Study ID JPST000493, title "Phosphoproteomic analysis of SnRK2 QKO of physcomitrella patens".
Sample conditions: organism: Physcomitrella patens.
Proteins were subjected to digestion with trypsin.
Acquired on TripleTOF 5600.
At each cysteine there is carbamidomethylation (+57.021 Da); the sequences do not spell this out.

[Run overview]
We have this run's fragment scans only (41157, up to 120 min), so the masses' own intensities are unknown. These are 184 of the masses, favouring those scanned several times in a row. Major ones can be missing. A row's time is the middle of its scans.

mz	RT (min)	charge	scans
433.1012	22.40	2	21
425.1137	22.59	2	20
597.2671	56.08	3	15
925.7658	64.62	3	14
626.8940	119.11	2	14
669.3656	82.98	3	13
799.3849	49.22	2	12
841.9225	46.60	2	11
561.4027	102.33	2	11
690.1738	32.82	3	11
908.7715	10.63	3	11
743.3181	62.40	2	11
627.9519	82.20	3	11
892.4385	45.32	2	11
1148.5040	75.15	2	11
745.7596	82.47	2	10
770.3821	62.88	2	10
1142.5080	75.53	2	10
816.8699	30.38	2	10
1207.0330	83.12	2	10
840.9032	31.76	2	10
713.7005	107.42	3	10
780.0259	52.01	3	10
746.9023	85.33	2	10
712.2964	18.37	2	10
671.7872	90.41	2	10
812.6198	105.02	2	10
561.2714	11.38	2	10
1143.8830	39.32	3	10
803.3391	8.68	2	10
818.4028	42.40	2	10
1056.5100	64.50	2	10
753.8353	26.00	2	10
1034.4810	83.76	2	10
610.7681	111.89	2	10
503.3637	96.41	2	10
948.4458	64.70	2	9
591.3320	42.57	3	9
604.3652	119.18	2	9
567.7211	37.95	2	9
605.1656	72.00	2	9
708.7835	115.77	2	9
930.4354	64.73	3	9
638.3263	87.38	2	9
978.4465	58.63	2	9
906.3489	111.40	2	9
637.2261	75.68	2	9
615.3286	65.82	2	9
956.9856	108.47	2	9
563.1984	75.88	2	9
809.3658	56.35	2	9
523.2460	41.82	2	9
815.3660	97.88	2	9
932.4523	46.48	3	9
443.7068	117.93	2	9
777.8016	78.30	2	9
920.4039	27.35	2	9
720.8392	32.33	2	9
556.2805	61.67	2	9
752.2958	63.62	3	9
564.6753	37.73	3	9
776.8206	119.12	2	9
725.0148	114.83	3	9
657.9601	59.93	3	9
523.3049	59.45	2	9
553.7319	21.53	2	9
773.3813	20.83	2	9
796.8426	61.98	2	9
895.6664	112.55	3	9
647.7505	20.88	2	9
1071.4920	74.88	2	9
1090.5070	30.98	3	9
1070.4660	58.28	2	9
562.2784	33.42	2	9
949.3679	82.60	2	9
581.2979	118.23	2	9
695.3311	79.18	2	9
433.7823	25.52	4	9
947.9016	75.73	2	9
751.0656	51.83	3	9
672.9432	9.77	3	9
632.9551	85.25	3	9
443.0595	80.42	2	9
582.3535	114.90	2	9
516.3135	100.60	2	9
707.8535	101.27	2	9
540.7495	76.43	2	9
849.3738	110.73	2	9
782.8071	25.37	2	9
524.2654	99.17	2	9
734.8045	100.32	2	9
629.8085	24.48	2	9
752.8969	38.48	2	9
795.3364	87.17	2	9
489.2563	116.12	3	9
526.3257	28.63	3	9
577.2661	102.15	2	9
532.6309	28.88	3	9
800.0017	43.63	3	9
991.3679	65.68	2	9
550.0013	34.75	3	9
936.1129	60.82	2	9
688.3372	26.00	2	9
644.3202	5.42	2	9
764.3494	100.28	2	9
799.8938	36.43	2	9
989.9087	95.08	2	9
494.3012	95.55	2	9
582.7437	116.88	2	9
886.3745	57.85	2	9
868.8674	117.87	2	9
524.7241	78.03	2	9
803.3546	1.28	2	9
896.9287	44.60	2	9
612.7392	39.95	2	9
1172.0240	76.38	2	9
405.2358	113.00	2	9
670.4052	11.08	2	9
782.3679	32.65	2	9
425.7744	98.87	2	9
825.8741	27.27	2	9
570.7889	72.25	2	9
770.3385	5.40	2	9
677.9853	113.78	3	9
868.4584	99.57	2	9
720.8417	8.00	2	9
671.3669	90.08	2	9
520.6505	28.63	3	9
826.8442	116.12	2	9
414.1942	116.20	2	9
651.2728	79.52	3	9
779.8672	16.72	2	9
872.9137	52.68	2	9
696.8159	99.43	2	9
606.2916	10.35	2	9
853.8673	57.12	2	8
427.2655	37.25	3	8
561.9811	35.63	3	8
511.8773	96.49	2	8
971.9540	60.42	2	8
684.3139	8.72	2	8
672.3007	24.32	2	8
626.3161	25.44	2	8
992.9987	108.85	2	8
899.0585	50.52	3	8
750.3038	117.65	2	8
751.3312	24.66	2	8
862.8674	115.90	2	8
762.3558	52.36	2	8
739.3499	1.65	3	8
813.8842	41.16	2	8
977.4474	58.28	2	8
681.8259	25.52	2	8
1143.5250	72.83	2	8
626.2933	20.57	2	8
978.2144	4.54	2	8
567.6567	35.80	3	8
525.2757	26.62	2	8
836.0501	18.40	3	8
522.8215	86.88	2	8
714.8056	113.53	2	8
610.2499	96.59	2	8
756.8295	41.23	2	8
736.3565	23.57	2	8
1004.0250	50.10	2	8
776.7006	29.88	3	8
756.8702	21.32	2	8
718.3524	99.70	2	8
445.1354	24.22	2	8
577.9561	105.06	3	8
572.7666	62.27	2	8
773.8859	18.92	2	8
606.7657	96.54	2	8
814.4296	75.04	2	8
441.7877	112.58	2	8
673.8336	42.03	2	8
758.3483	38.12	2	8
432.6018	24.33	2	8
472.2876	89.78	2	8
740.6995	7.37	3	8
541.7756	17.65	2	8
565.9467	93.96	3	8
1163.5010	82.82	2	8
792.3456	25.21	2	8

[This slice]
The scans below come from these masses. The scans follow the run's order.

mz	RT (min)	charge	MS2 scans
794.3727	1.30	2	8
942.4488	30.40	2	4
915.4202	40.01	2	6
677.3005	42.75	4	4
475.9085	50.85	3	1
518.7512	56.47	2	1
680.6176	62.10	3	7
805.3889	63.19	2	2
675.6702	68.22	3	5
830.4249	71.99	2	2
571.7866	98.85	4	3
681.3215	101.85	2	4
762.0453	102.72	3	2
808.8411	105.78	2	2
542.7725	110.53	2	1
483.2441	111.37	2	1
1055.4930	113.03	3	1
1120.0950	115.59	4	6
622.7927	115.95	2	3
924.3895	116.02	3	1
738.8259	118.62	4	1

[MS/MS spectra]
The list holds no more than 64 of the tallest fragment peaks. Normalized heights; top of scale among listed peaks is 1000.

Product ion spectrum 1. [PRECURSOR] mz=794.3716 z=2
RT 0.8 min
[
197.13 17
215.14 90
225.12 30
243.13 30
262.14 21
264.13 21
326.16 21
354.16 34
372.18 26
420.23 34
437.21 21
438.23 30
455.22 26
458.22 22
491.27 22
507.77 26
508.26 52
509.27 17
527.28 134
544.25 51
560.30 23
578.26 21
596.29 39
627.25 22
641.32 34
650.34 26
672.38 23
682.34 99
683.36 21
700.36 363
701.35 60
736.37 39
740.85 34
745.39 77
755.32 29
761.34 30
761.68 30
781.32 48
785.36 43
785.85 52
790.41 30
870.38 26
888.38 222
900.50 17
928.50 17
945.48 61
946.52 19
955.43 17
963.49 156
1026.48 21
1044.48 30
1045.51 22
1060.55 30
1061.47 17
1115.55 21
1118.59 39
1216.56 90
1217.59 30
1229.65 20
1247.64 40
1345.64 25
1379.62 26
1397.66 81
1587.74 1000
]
Fragment assignments: [(215.14, "a2"), (225.12, "b2-18"), (243.13, "b2"), (262.14, "y3"), (354.16, "b3-18"), (372.18, "b3"), (455.22, "b4-18"), (509.27, "y6-18"), (527.28, "y6"), (544.25, "b5"), (596.29, "y7-98"), (627.25, "internal PPS[Phospho]PPA"), (650.34, "b13-98^2+"), (682.34, "b6-18"), (700.36, "b6"), (740.85, "b14-18^2+"), (745.39, "prec-98^2+"), (785.36, "prec-18^2+"), (785.85, "prec-17^2+"), (790.41, "y9-98"), (870.38, "y9-18"), (888.38, "y9"), (946.52, "y10-98"), (963.49, "b9-98"), (1026.48, "y10-18"), (1044.48, "y10"), (1060.55, "b10-98"), (1061.47, "b9"), (1118.59, "y12-98"), (1216.56, "y12"), (1247.64, "y13-98"), (1345.64, "y13"), (1379.62, "b13-18"), (1397.66, "b13"), (1587.74, "prec")]
Sequence: ELETARPPS[Phospho]PPAATA (confident)

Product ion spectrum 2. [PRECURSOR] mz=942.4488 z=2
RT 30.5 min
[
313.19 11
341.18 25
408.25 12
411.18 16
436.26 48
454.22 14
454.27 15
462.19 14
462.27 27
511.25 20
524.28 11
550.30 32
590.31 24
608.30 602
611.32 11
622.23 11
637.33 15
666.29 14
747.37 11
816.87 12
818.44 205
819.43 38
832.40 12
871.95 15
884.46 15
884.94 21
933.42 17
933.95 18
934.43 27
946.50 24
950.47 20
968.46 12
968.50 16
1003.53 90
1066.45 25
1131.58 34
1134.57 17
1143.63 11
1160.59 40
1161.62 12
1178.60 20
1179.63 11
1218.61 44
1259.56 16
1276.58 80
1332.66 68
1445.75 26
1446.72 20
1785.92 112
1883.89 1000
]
Fragment assignments: [(341.18, "b4-98"), (436.26, "internal QPIP"), (454.22, "y4"), (454.27, "b5-98"), (511.25, "y5"), (608.30, "y6"), (666.29, "b6"), (818.44, "y8"), (933.95, "prec-17^2+"), (946.50, "y9"), (968.46, "b10-98"), (1003.53, "y10"), (1066.45, "b10"), (1131.58, "y11"), (1178.60, "b12-98"), (1218.61, "y12"), (1259.56, "b12-17"), (1276.58, "b12"), (1332.66, "y13"), (1445.75, "y14"), (1883.89, "prec")]
Sequence: T[Phospho]SGLLNSQGQPIPGSGYK (tentative) / TS[Phospho]GLLNSQGQPIPGSGYK (tentative)

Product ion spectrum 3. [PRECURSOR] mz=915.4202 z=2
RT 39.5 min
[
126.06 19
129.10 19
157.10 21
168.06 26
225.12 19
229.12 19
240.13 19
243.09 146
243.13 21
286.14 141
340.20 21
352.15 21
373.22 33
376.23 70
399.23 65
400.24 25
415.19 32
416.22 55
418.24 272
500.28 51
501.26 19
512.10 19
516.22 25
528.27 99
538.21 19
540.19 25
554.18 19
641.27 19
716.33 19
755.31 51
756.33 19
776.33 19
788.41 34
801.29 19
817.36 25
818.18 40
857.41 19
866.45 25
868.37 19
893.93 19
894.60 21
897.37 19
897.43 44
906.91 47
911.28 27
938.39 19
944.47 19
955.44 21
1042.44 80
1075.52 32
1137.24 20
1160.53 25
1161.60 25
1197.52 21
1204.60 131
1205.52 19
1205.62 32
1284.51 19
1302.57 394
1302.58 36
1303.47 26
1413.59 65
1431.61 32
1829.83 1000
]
Fragment assignments: [(157.10, "b2"), (286.14, "b3"), (373.22, "y3"), (399.23, "b4"), (528.27, "b5"), (641.27, "y5"), (755.31, "y6"), (857.41, "b8-18"), (906.91, "prec-17^2+"), (938.39, "y8-17"), (944.47, "y9-98"), (955.44, "y8"), (1042.44, "y9"), (1075.52, "b10"), (1204.60, "y11-98"), (1205.52, "y10"), (1302.57, "y11"), (1413.59, "y12-18"), (1431.61, "y12"), (1829.83, "prec")]
Sequence: GVEIEPYSSLNTS[Phospho]PTR (fairly confident) / GVEIEPYSSLNT[Phospho]SPTR (doubtful)

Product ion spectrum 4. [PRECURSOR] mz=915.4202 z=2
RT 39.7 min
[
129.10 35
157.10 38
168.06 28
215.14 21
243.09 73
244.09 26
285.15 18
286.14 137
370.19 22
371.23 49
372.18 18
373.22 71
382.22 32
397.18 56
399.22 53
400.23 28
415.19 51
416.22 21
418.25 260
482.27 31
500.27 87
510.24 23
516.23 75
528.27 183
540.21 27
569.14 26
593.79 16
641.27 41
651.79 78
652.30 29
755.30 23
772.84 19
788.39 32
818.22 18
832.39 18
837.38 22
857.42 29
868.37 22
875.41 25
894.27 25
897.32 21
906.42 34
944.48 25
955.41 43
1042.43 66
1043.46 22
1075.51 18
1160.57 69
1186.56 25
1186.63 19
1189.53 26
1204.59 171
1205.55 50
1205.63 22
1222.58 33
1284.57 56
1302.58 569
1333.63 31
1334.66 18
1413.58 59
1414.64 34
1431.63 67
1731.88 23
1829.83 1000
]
The same precursor as scan 3 and at about the same time. The peaks in common include scan 3's b4, b5, b10, y3, y5, y6, y11 and y12.
Fragment assignments: [(129.10, "a2"), (157.10, "b2"), (286.14, "b3"), (372.18, "internal EIE"), (373.22, "y3"), (399.22, "b4"), (500.27, "a5"), (528.27, "b5"), (540.21, "y4"), (641.27, "y5"), (651.79, "y11^2+"), (755.30, "y6"), (788.39, "b7"), (837.38, "y14^2+"), (875.41, "b8"), (906.42, "prec-18^2+"), (944.48, "y9-98"), (955.41, "y8"), (1075.51, "b10"), (1204.59, "y11-98"), (1284.57, "y11-18"), (1302.58, "y11"), (1333.63, "y12-98"), (1413.58, "y12-18"), (1431.63, "y12"), (1829.83, "prec")]
Sequence: GVEIEPYSSLNTS[Phospho]PTR (fairly confident) / GVEIEPYSSLNT[Phospho]SPTR (doubtful)

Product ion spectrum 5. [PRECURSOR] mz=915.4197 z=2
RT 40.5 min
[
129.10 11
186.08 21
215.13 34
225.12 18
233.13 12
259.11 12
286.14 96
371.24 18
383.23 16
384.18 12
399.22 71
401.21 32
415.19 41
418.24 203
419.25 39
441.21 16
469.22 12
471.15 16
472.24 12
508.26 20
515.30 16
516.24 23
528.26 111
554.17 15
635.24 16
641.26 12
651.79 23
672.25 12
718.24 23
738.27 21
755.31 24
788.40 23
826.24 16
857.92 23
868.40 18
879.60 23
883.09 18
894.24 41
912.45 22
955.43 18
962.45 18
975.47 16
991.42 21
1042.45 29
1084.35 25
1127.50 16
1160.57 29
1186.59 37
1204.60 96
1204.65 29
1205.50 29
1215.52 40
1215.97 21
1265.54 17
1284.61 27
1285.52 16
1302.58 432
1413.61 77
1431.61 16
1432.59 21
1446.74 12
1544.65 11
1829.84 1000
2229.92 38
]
The same precursor as scan 3. The peaks in common include scan 3's b5, y5, y6, y8, y9, y10, y11 and y12.
Fragment assignments: [(129.10, "a2"), (286.14, "b3"), (399.22, "b4"), (528.26, "b5"), (641.26, "y5"), (651.79, "y11^2+"), (738.27, "y6-17"), (755.31, "y6"), (868.40, "y7"), (955.43, "y8"), (962.45, "b9"), (1042.45, "y9"), (1204.60, "y11-98"), (1205.50, "y10"), (1285.52, "y11-17"), (1302.58, "y11"), (1413.61, "y12-18"), (1431.61, "y12"), (1446.74, "y13-98")]
Sequence: GVEIEPYSSLNTS[Phospho]PTR (leaning) / GVEIEPYSSLNTSPT[Phospho]R (doubtful) / GVEIEPYSSLNT[Phospho]SPTR (doubtful)

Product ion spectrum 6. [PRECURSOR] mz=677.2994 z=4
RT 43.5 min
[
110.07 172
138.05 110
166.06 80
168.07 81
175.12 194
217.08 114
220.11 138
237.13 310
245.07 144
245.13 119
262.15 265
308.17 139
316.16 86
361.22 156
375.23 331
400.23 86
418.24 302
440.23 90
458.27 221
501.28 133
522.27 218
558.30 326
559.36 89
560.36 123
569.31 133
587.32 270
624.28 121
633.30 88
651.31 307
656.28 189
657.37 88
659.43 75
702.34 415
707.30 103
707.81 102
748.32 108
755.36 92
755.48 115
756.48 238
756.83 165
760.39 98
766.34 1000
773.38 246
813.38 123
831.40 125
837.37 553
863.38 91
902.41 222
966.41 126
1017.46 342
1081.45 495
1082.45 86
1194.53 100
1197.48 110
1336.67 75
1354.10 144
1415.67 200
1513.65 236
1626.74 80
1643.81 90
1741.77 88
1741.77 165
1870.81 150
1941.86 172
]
Fragment assignments: none
Sequence: none found

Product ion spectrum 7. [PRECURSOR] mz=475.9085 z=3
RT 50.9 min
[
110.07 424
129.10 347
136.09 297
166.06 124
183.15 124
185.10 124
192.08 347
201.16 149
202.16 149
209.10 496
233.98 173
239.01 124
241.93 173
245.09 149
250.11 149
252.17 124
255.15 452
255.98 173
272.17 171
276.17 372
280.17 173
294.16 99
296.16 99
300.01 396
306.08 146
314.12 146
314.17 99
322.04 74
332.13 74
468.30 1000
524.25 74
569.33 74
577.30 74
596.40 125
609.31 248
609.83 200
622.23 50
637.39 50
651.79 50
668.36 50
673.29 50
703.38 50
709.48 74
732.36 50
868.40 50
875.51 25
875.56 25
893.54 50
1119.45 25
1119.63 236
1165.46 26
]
Fragment assignments: [(110.07, "imm H"), (209.10, "b2"), (255.15, "y2-17"), (272.17, "y2"), (468.30, "y4"), (577.30, "b11-98^2+"), (596.40, "y5"), (609.31, "y10^2+"), (622.23, "internal PM[Oxidation]S[Phospho]PL"), (709.48, "y6"), (732.36, "b7-98"), (875.56, "y8-98"), (1119.63, "y10-98")]
Sequence: AHPM[Oxidation]S[Phospho]PLKPVPR (confident)

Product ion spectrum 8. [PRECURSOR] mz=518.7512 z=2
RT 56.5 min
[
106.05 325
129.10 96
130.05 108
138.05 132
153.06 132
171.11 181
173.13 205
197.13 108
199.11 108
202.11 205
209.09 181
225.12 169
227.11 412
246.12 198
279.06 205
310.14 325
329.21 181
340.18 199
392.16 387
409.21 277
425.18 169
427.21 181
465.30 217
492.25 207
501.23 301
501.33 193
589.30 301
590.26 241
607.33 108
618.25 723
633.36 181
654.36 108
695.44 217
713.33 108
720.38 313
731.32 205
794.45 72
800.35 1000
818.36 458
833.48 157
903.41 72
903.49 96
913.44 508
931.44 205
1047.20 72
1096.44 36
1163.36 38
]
Fragment assignments: [(340.18, "internal PEI"), (392.16, "b3"), (590.26, "a5"), (618.25, "b5"), (633.36, "b6-98"), (713.33, "b6-18"), (720.38, "b7-98"), (731.32, "b6"), (800.35, "b7-18"), (818.36, "b7"), (833.48, "b8-98"), (913.44, "b8-18"), (931.44, "b8")]
Sequence: IPT[Phospho]PEISLS (fairly confident)

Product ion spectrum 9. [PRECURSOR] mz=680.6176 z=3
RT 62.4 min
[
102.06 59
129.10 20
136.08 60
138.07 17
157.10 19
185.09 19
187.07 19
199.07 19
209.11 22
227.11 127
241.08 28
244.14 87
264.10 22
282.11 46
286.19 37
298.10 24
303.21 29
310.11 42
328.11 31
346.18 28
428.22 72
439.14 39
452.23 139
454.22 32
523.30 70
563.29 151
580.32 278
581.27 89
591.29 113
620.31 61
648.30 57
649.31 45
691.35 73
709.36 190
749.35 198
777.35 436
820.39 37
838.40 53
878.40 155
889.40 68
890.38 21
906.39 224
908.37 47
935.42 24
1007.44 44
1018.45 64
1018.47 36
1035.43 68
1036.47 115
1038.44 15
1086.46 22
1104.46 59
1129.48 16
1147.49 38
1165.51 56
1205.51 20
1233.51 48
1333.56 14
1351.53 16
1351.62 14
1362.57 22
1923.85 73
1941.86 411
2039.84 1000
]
Fragment assignments: [(129.10, "y1-18"), (136.08, "imm Y"), (157.10, "internal PS-28"), (185.09, "internal PS"), (187.07, "internal GE"), (227.11, "b2-17"), (244.14, "b2"), (286.19, "y2-17"), (303.21, "y2"), (346.18, "y6-18^2+"), (428.22, "b4"), (454.22, "y8-98^2+"), (523.30, "y4"), (563.29, "y5-17"), (580.32, "y5"), (591.29, "b5"), (691.35, "y6-18"), (709.36, "y6"), (777.35, "b7"), (820.39, "y7-18"), (838.40, "y7"), (878.40, "a8"), (906.39, "b8"), (1007.44, "a9"), (1035.43, "b9"), (1036.47, "y9-98"), (1104.46, "b10-98"), (1165.51, "y10-98"), (1233.51, "b11-98"), (1362.57, "b12-98"), (2039.84, "prec")]
Sequence: SRPSYGEEES[Phospho]EEGGYRK (confident)

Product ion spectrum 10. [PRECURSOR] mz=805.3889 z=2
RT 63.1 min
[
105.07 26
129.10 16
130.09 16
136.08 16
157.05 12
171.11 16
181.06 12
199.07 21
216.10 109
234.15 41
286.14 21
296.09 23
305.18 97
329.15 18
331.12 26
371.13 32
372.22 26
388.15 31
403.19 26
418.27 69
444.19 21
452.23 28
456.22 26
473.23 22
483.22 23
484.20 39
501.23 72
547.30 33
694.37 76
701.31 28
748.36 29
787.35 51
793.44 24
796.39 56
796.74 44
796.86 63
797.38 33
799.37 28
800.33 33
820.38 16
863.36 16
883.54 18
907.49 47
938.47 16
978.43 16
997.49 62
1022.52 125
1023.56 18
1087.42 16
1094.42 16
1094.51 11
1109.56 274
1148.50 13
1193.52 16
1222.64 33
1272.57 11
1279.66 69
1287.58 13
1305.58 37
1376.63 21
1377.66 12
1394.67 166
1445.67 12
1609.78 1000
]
Fragment assignments: [(129.10, "y1-18"), (130.09, "y1-17"), (199.07, "b2-17"), (216.10, "b2"), (234.15, "y2"), (305.18, "y3"), (329.15, "internal DNV"), (371.13, "b4-17"), (388.15, "b4"), (418.27, "y4"), (483.22, "b5-18"), (484.20, "b5-17"), (501.23, "b5"), (547.30, "y5"), (694.37, "y6"), (793.44, "y7"), (796.39, "prec-18^2+"), (907.49, "y8"), (1022.52, "y9"), (1109.56, "y10"), (1222.64, "y11"), (1279.66, "y12"), (1287.58, "b12-18"), (1305.58, "b12"), (1376.63, "b13"), (1377.66, "y13-17"), (1394.67, "y13"), (1445.67, "b14-18"), (1609.78, "prec")]
Sequence: SQDGLSDNVFEIASK (confident)

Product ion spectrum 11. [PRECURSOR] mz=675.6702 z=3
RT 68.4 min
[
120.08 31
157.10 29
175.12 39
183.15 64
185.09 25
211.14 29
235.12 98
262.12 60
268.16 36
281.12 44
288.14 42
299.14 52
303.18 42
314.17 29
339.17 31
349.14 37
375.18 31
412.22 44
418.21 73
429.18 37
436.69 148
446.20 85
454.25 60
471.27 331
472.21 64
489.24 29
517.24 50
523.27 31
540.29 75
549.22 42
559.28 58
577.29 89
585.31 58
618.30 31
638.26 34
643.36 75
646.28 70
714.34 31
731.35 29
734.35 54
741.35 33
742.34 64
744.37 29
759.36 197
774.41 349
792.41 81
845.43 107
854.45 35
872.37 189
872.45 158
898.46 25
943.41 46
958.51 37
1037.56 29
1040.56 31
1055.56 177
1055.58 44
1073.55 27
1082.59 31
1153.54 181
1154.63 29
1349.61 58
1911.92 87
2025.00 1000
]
Fragment assignments: [(120.08, "imm F"), (175.12, "y1"), (183.15, "a2"), (211.14, "b2"), (281.12, "internal PSN-18"), (299.14, "internal PSN"), (303.18, "y2"), (339.17, "y6-98^2+"), (412.22, "b4"), (436.69, "y7^2+"), (446.20, "internal PSNF"), (454.25, "y4-17"), (471.27, "y4"), (472.21, "y8^2+"), (517.24, "internal PSNFA"), (540.29, "y5-98"), (559.28, "b5"), (577.29, "y10^2+"), (638.26, "y5"), (646.28, "internal PSNFAE"), (741.35, "b7-18"), (742.34, "b7-17"), (759.36, "b7"), (774.41, "y7-98"), (845.43, "y8-98"), (854.45, "b8-18"), (872.37, "y7"), (872.45, "b8"), (943.41, "y8"), (958.51, "y9-98"), (1055.58, "y10-98"), (1082.59, "b10"), (1153.54, "y10"), (1911.92, "y17"), (2025.00, "prec")]
Sequence: IPSNFAEIPLAPHS[Phospho]PAQR (confident)

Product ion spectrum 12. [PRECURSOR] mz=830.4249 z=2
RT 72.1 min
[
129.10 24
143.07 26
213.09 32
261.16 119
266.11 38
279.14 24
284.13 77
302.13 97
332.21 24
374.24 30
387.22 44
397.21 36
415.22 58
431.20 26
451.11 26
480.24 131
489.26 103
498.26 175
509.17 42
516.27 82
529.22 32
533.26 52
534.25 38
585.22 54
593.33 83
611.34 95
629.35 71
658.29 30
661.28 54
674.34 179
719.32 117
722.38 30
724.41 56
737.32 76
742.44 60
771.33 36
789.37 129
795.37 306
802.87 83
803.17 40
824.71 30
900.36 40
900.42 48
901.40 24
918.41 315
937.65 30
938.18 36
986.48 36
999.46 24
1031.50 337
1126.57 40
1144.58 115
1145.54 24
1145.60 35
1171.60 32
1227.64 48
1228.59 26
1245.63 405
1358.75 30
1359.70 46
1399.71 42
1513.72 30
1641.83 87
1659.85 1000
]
Fragment assignments: [(261.16, "y2"), (302.13, "b3"), (374.24, "y3"), (387.22, "a4"), (397.21, "b4-18"), (415.22, "b4"), (489.26, "y4"), (498.26, "b5-18"), (516.27, "b5"), (611.34, "b6-18"), (629.35, "b6"), (674.34, "y6"), (724.41, "b7-18"), (742.44, "b7"), (789.37, "y7"), (900.42, "y8-18"), (918.41, "y8"), (1031.50, "y9"), (1126.57, "y10-18"), (1144.58, "y10"), (1171.60, "b11"), (1227.64, "y11-18"), (1228.59, "y11-17"), (1245.63, "y11"), (1399.71, "b13"), (1513.72, "b14"), (1659.85, "prec")]
Sequence: ETAITLLEDGQDLNK (confident)

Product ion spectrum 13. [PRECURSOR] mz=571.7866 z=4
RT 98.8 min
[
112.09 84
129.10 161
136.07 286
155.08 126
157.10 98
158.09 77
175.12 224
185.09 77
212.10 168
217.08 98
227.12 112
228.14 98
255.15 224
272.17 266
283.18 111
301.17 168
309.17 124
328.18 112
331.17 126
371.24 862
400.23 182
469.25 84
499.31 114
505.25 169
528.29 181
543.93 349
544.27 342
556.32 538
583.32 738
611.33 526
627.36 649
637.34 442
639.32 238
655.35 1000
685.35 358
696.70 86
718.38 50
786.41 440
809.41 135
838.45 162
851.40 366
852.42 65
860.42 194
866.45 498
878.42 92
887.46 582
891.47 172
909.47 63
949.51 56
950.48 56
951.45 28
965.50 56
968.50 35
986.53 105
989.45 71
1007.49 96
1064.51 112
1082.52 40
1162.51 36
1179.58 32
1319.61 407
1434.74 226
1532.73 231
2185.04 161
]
Fragment assignments: [(112.09, "imm R-17"), (129.10, "a2"), (157.10, "b2"), (158.09, "y1-17"), (175.12, "y1"), (212.10, "internal PGG"), (255.15, "y2-17"), (272.17, "y2"), (328.18, "b7^2+"), (331.17, "internal SSR"), (371.24, "y3"), (400.23, "b4"), (469.25, "internal SRPQ"), (543.93, "y15^3+"), (583.32, "y5"), (611.33, "y11-98^2+"), (627.36, "a7"), (637.34, "b7-18"), (655.35, "b7"), (809.41, "b9"), (838.45, "a10"), (851.40, "b17^2+"), (866.45, "b10"), (891.47, "y8-98"), (965.50, "b11"), (989.45, "y8"), (1064.51, "y20^2+"), (1319.61, "y11"), (1434.74, "y14-98"), (1532.73, "y14"), (2185.04, "y21")]
Sequence: VGSRPGTPGGVSSRPQT[Phospho]PDVPR (leaning) / VGSRPGTPGGVSS[Phospho]RPQTPDVPR (doubtful) / VGSRPGTPGGVS[Phospho]SRPQTPDVPR (doubtful)

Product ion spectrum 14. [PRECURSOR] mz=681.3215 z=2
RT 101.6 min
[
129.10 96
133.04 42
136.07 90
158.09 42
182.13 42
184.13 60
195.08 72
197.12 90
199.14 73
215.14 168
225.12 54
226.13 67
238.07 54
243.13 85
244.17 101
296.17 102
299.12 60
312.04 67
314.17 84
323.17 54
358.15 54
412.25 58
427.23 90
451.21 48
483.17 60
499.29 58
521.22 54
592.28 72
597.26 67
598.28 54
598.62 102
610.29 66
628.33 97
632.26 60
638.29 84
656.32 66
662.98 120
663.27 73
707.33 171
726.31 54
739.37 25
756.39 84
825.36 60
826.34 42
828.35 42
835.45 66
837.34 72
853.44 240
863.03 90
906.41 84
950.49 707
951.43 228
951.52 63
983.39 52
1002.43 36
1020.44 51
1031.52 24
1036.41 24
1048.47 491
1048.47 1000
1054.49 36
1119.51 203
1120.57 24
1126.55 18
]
Fragment assignments: [(215.14, "a2"), (225.12, "b2-18"), (243.13, "b2"), (244.17, "y2"), (314.17, "b3"), (412.25, "y4-98"), (427.23, "y8-98^2+"), (499.29, "y5-98"), (597.26, "y5"), (628.33, "y6-98"), (726.31, "y6"), (756.39, "y7-98"), (837.34, "y7-17"), (853.44, "y8-98"), (950.49, "y9-98"), (951.43, "y8"), (1048.47, "y9"), (1119.51, "y10")]
Sequence: ELAPPQESVS[Phospho]PK (fairly confident)

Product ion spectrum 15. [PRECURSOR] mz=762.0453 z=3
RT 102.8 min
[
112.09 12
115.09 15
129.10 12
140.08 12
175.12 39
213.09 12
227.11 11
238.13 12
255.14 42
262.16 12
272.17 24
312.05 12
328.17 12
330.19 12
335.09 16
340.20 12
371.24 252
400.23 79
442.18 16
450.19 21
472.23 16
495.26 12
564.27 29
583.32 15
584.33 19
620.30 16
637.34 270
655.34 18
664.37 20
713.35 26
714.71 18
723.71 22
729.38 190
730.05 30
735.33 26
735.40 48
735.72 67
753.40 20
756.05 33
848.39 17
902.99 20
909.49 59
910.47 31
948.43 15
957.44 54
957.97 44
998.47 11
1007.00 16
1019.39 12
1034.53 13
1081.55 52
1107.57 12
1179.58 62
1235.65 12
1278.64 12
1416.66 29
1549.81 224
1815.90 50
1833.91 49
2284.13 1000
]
Fragment assignments: [(112.09, "imm R-17"), (129.10, "a2"), (175.12, "y1"), (213.09, "internal PD"), (255.14, "y2-17"), (272.17, "y2"), (371.24, "y3"), (400.23, "b4"), (583.32, "y5"), (637.34, "b7-98"), (729.38, "prec-98^3+"), (735.33, "b7"), (756.05, "prec-18^3+"), (909.49, "y8"), (948.43, "b19-18^2+"), (957.44, "b19^2+"), (998.47, "b20-17^2+"), (1007.00, "b20^2+"), (1034.53, "b12-98"), (1549.81, "y15"), (1815.90, "b19-98"), (2284.13, "prec")]
Sequence: VGSRPGT[Phospho]PGGVSSRPQTPDVPR (leaning)

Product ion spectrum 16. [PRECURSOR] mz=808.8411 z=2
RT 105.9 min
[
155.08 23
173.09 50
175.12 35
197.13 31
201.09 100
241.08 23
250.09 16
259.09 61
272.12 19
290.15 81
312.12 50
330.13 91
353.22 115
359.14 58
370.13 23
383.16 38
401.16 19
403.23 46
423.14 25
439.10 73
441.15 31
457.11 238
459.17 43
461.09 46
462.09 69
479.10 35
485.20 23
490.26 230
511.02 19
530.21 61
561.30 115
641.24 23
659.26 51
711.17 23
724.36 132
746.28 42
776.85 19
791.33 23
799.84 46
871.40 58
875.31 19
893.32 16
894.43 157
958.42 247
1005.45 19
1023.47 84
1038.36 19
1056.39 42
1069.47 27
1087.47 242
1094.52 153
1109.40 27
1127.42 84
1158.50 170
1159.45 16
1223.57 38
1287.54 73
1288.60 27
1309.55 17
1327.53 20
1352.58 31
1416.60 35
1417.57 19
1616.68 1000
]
Fragment assignments: [(173.09, "a2"), (175.12, "y1"), (201.09, "b2"), (241.08, "internal EE-18"), (259.09, "internal EE"), (290.15, "y2"), (312.12, "b3-18"), (330.13, "b3"), (403.23, "y3"), (459.17, "b4"), (490.26, "y4"), (530.21, "b5"), (561.30, "y5"), (641.24, "b6-18"), (659.26, "b6"), (724.36, "y6"), (746.28, "b7"), (799.84, "prec-18^2+"), (871.40, "y7"), (875.31, "b8-18"), (893.32, "b8"), (894.43, "y8-64"), (958.42, "y8"), (1023.47, "y9-64"), (1038.36, "b9-18"), (1056.39, "b9"), (1069.47, "y9-18"), (1087.47, "y9"), (1094.52, "y10-64"), (1109.40, "b10-18"), (1127.42, "b10"), (1158.50, "y10"), (1287.54, "y11"), (1309.55, "b12-18"), (1327.53, "b12"), (1416.60, "y12"), (1616.68, "prec")]
Sequence: AEEEAESM[Oxidation]YASIDR (confident)

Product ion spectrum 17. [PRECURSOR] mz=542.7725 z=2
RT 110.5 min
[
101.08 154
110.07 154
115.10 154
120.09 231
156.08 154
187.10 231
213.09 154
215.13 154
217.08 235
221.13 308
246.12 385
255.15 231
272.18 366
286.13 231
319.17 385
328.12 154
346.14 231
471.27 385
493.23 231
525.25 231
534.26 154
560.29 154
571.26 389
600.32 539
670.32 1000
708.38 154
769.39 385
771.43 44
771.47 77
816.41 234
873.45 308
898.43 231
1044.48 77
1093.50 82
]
Fragment assignments: [(110.07, "imm H"), (286.13, "y5^2+"), (319.17, "y3"), (493.23, "y9^2+"), (534.26, "prec-17^2+"), (571.26, "y5"), (670.32, "y6"), (769.39, "y7"), (898.43, "y8")]
Sequence: VSEVVHDSGR (confident)

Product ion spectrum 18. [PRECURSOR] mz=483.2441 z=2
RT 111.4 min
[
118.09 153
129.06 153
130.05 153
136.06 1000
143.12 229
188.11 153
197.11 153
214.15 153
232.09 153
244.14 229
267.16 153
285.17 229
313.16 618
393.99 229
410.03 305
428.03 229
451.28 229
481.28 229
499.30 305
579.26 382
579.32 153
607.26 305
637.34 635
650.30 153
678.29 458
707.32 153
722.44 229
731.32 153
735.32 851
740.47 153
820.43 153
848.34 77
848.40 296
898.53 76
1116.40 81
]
Fragment assignments: [(118.09, "y1"), (244.14, "b2"), (313.16, "b3-98"), (607.26, "b5"), (637.34, "b7-98"), (678.29, "b6"), (735.32, "b7"), (848.40, "b8")]
Sequence: RSS[Phospho]PVAGIV (fairly confident)

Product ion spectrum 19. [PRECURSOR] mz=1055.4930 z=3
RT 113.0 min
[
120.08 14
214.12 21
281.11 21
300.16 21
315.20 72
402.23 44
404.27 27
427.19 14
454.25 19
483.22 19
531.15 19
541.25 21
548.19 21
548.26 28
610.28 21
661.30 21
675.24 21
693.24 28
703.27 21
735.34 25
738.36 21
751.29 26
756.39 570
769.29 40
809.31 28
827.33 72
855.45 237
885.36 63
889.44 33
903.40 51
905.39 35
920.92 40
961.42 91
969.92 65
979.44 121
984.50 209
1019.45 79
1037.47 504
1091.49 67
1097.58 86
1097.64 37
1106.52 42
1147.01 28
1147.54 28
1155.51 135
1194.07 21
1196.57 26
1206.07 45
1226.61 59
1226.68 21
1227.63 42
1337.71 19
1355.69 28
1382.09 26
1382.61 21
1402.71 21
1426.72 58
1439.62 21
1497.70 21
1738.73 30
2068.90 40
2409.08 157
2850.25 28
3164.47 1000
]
Fragment assignments: [(214.12, "b2"), (315.20, "y3"), (402.23, "y4"), (483.22, "b5-98"), (610.28, "internal PQESPA"), (756.39, "y7"), (855.45, "y8"), (905.39, "b17^2+"), (920.92, "b18-98^2+"), (961.42, "b18-17^2+"), (969.92, "b18^2+"), (984.50, "y9"), (1097.58, "y10"), (1106.52, "b21-98^2+"), (1147.01, "b21-17^2+"), (1155.51, "b21^2+"), (1226.61, "y11"), (1355.69, "y12"), (1426.72, "y13"), (1439.62, "b13"), (2409.08, "b22"), (2850.25, "b26"), (3164.47, "prec")]
Sequence: VNEAS[Phospho]PTPPTHDLVEAAEELEVPQESPAK (tentative) / VNEASPT[Phospho]PPTHDLVEAAEELEVPQESPAK (doubtful) / VNEASPTPPT[Phospho]HDLVEAAEELEVPQESPAK (doubtful)

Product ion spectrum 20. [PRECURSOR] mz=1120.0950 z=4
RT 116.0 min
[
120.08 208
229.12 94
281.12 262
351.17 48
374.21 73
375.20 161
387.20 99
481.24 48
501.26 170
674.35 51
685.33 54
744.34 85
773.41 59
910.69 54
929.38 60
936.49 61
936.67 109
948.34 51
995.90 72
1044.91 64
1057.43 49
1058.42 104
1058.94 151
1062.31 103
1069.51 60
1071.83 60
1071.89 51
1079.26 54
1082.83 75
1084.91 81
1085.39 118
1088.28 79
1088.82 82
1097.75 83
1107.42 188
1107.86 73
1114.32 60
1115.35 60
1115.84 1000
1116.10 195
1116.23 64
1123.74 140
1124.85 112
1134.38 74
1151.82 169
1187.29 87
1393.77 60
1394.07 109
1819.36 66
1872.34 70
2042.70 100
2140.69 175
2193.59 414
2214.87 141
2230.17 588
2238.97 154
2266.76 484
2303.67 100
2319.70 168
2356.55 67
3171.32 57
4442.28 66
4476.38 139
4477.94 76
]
Fragment assignments: none
Sequence: no peptide assigned

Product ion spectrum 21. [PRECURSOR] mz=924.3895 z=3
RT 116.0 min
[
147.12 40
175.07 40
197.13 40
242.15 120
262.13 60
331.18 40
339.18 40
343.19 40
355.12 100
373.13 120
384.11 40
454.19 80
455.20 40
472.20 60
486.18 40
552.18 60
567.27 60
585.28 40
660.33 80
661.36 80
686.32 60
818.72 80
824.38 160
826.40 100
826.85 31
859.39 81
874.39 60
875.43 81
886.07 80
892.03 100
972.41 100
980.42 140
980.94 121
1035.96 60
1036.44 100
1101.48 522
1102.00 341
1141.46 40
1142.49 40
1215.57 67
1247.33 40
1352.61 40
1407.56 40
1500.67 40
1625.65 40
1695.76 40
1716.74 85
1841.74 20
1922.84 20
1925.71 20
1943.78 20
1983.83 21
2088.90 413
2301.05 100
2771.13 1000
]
Fragment assignments: [(175.07, "a2"), (262.13, "y2"), (343.19, "y3-18"), (373.13, "b4-98"), (472.20, "b5-98"), (585.28, "b6-98"), (660.33, "y6"), (686.32, "y12^2+"), (980.42, "y17^2+"), (1035.96, "b19-98^2+"), (1036.44, "y18-17^2+"), (1101.48, "y19^2+"), (1142.49, "y20-17^2+"), (1500.67, "y13"), (1716.74, "y15"), (2088.90, "y18"), (2301.05, "y20"), (2771.13, "prec")]
Sequence: DSS[Phospho]TVIEQDSEERPAEEEGNQVDK (tentative) / DS[Phospho]STVIEQDSEERPAEEEGNQVDK (doubtful) / DSST[Phospho]VIEQDSEERPAEEEGNQVDK (doubtful)

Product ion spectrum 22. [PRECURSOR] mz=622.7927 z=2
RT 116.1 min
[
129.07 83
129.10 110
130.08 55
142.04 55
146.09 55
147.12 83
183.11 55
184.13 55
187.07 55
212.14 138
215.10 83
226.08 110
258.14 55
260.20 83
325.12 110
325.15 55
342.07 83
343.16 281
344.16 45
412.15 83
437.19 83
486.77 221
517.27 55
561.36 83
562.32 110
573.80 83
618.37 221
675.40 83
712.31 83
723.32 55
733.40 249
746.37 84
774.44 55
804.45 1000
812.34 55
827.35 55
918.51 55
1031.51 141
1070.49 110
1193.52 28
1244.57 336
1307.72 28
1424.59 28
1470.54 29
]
Fragment assignments: [(129.10, "y1-18"), (260.20, "y2"), (342.07, "b3"), (343.16, "b4-98"), (486.77, "y10-98^2+"), (561.36, "y5"), (573.80, "prec-98^2+"), (618.37, "y6"), (733.40, "y7"), (804.45, "y8"), (1070.49, "y10"), (1244.57, "prec")]
Sequence: SSS[Phospho]VADGSTLLK (leaning) / SS[Phospho]SVADGSTLLK (doubtful) / S[Phospho]SSVADGSTLLK (doubtful)

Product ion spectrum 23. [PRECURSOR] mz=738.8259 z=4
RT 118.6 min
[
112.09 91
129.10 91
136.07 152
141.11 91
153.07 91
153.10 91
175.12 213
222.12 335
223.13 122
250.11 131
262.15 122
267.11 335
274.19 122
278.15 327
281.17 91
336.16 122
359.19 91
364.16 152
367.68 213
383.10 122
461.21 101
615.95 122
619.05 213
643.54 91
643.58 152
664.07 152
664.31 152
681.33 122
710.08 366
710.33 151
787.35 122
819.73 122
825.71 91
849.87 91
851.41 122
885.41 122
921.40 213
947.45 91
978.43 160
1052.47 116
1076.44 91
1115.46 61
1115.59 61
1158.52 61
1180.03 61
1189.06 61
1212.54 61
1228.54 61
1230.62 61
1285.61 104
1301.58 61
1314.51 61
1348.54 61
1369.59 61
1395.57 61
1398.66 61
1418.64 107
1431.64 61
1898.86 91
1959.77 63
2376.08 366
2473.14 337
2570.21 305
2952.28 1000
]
Fragment assignments: [(136.07, "imm Y"), (175.12, "y1"), (367.68, "y6^2+"), (383.10, "b4"), (461.21, "internal PAYE"), (885.41, "y16-17^2+"), (921.40, "b18-18^2+"), (978.43, "y8"), (1052.47, "b20^2+"), (1076.44, "y9-17"), (1180.03, "y21-17^2+"), (1228.54, "y22-17^2+"), (1285.61, "y23^2+"), (1898.86, "y17-17"), (2376.08, "y21"), (2473.14, "y22"), (2570.21, "y23"), (2952.28, "prec")]
Sequence: GGST[Phospho]PPPAYEEAVQRPAADEDSNDSRR (tentative) / GGS[Phospho]TPPPAYEEAVQRPAADEDSNDSRR (doubtful)

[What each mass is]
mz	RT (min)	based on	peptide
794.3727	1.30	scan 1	ELETARPPS[Phospho]PPAATA
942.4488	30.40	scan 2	T[Phospho]SGLLNSQGQPIPGSGYK (site uncertain)
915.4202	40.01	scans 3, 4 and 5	GVEIEPYSSLNTS[Phospho]PTR (site uncertain)
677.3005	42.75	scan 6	no label
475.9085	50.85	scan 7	AHPM[Oxidation]S[Phospho]PLKPVPR
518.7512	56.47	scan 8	IPT[Phospho]PEISLS
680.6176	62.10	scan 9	SRPSYGEEES[Phospho]EEGGYRK
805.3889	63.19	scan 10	SQDGLSDNVFEIASK
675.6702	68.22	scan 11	IPSNFAEIPLAPHS[Phospho]PAQR
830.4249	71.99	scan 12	ETAITLLEDGQDLNK
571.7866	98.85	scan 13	VGSRPGTPGGVSSRPQT[Phospho]PDVPR (site uncertain)
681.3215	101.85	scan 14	ELAPPQESVS[Phospho]PK
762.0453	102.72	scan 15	VGSRPGT[Phospho]PGGVSSRPQTPDVPR (uncertain)
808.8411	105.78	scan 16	AEEEAESM[Oxidation]YASIDR
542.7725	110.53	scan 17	VSEVVHDSGR
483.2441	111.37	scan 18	RSS[Phospho]PVAGIV
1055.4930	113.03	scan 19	VNEAS[Phospho]PTPPTHDLVEAAEELEVPQESPAK (site uncertain)
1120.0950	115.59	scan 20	no label
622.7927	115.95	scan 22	SSS[Phospho]VADGSTLLK (site uncertain)
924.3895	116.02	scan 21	DSS[Phospho]TVIEQDSEERPAEEEGNQVDK (site uncertain)
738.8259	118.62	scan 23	GGST[Phospho]PPPAYEEAVQRPAADEDSNDSRR (site uncertain)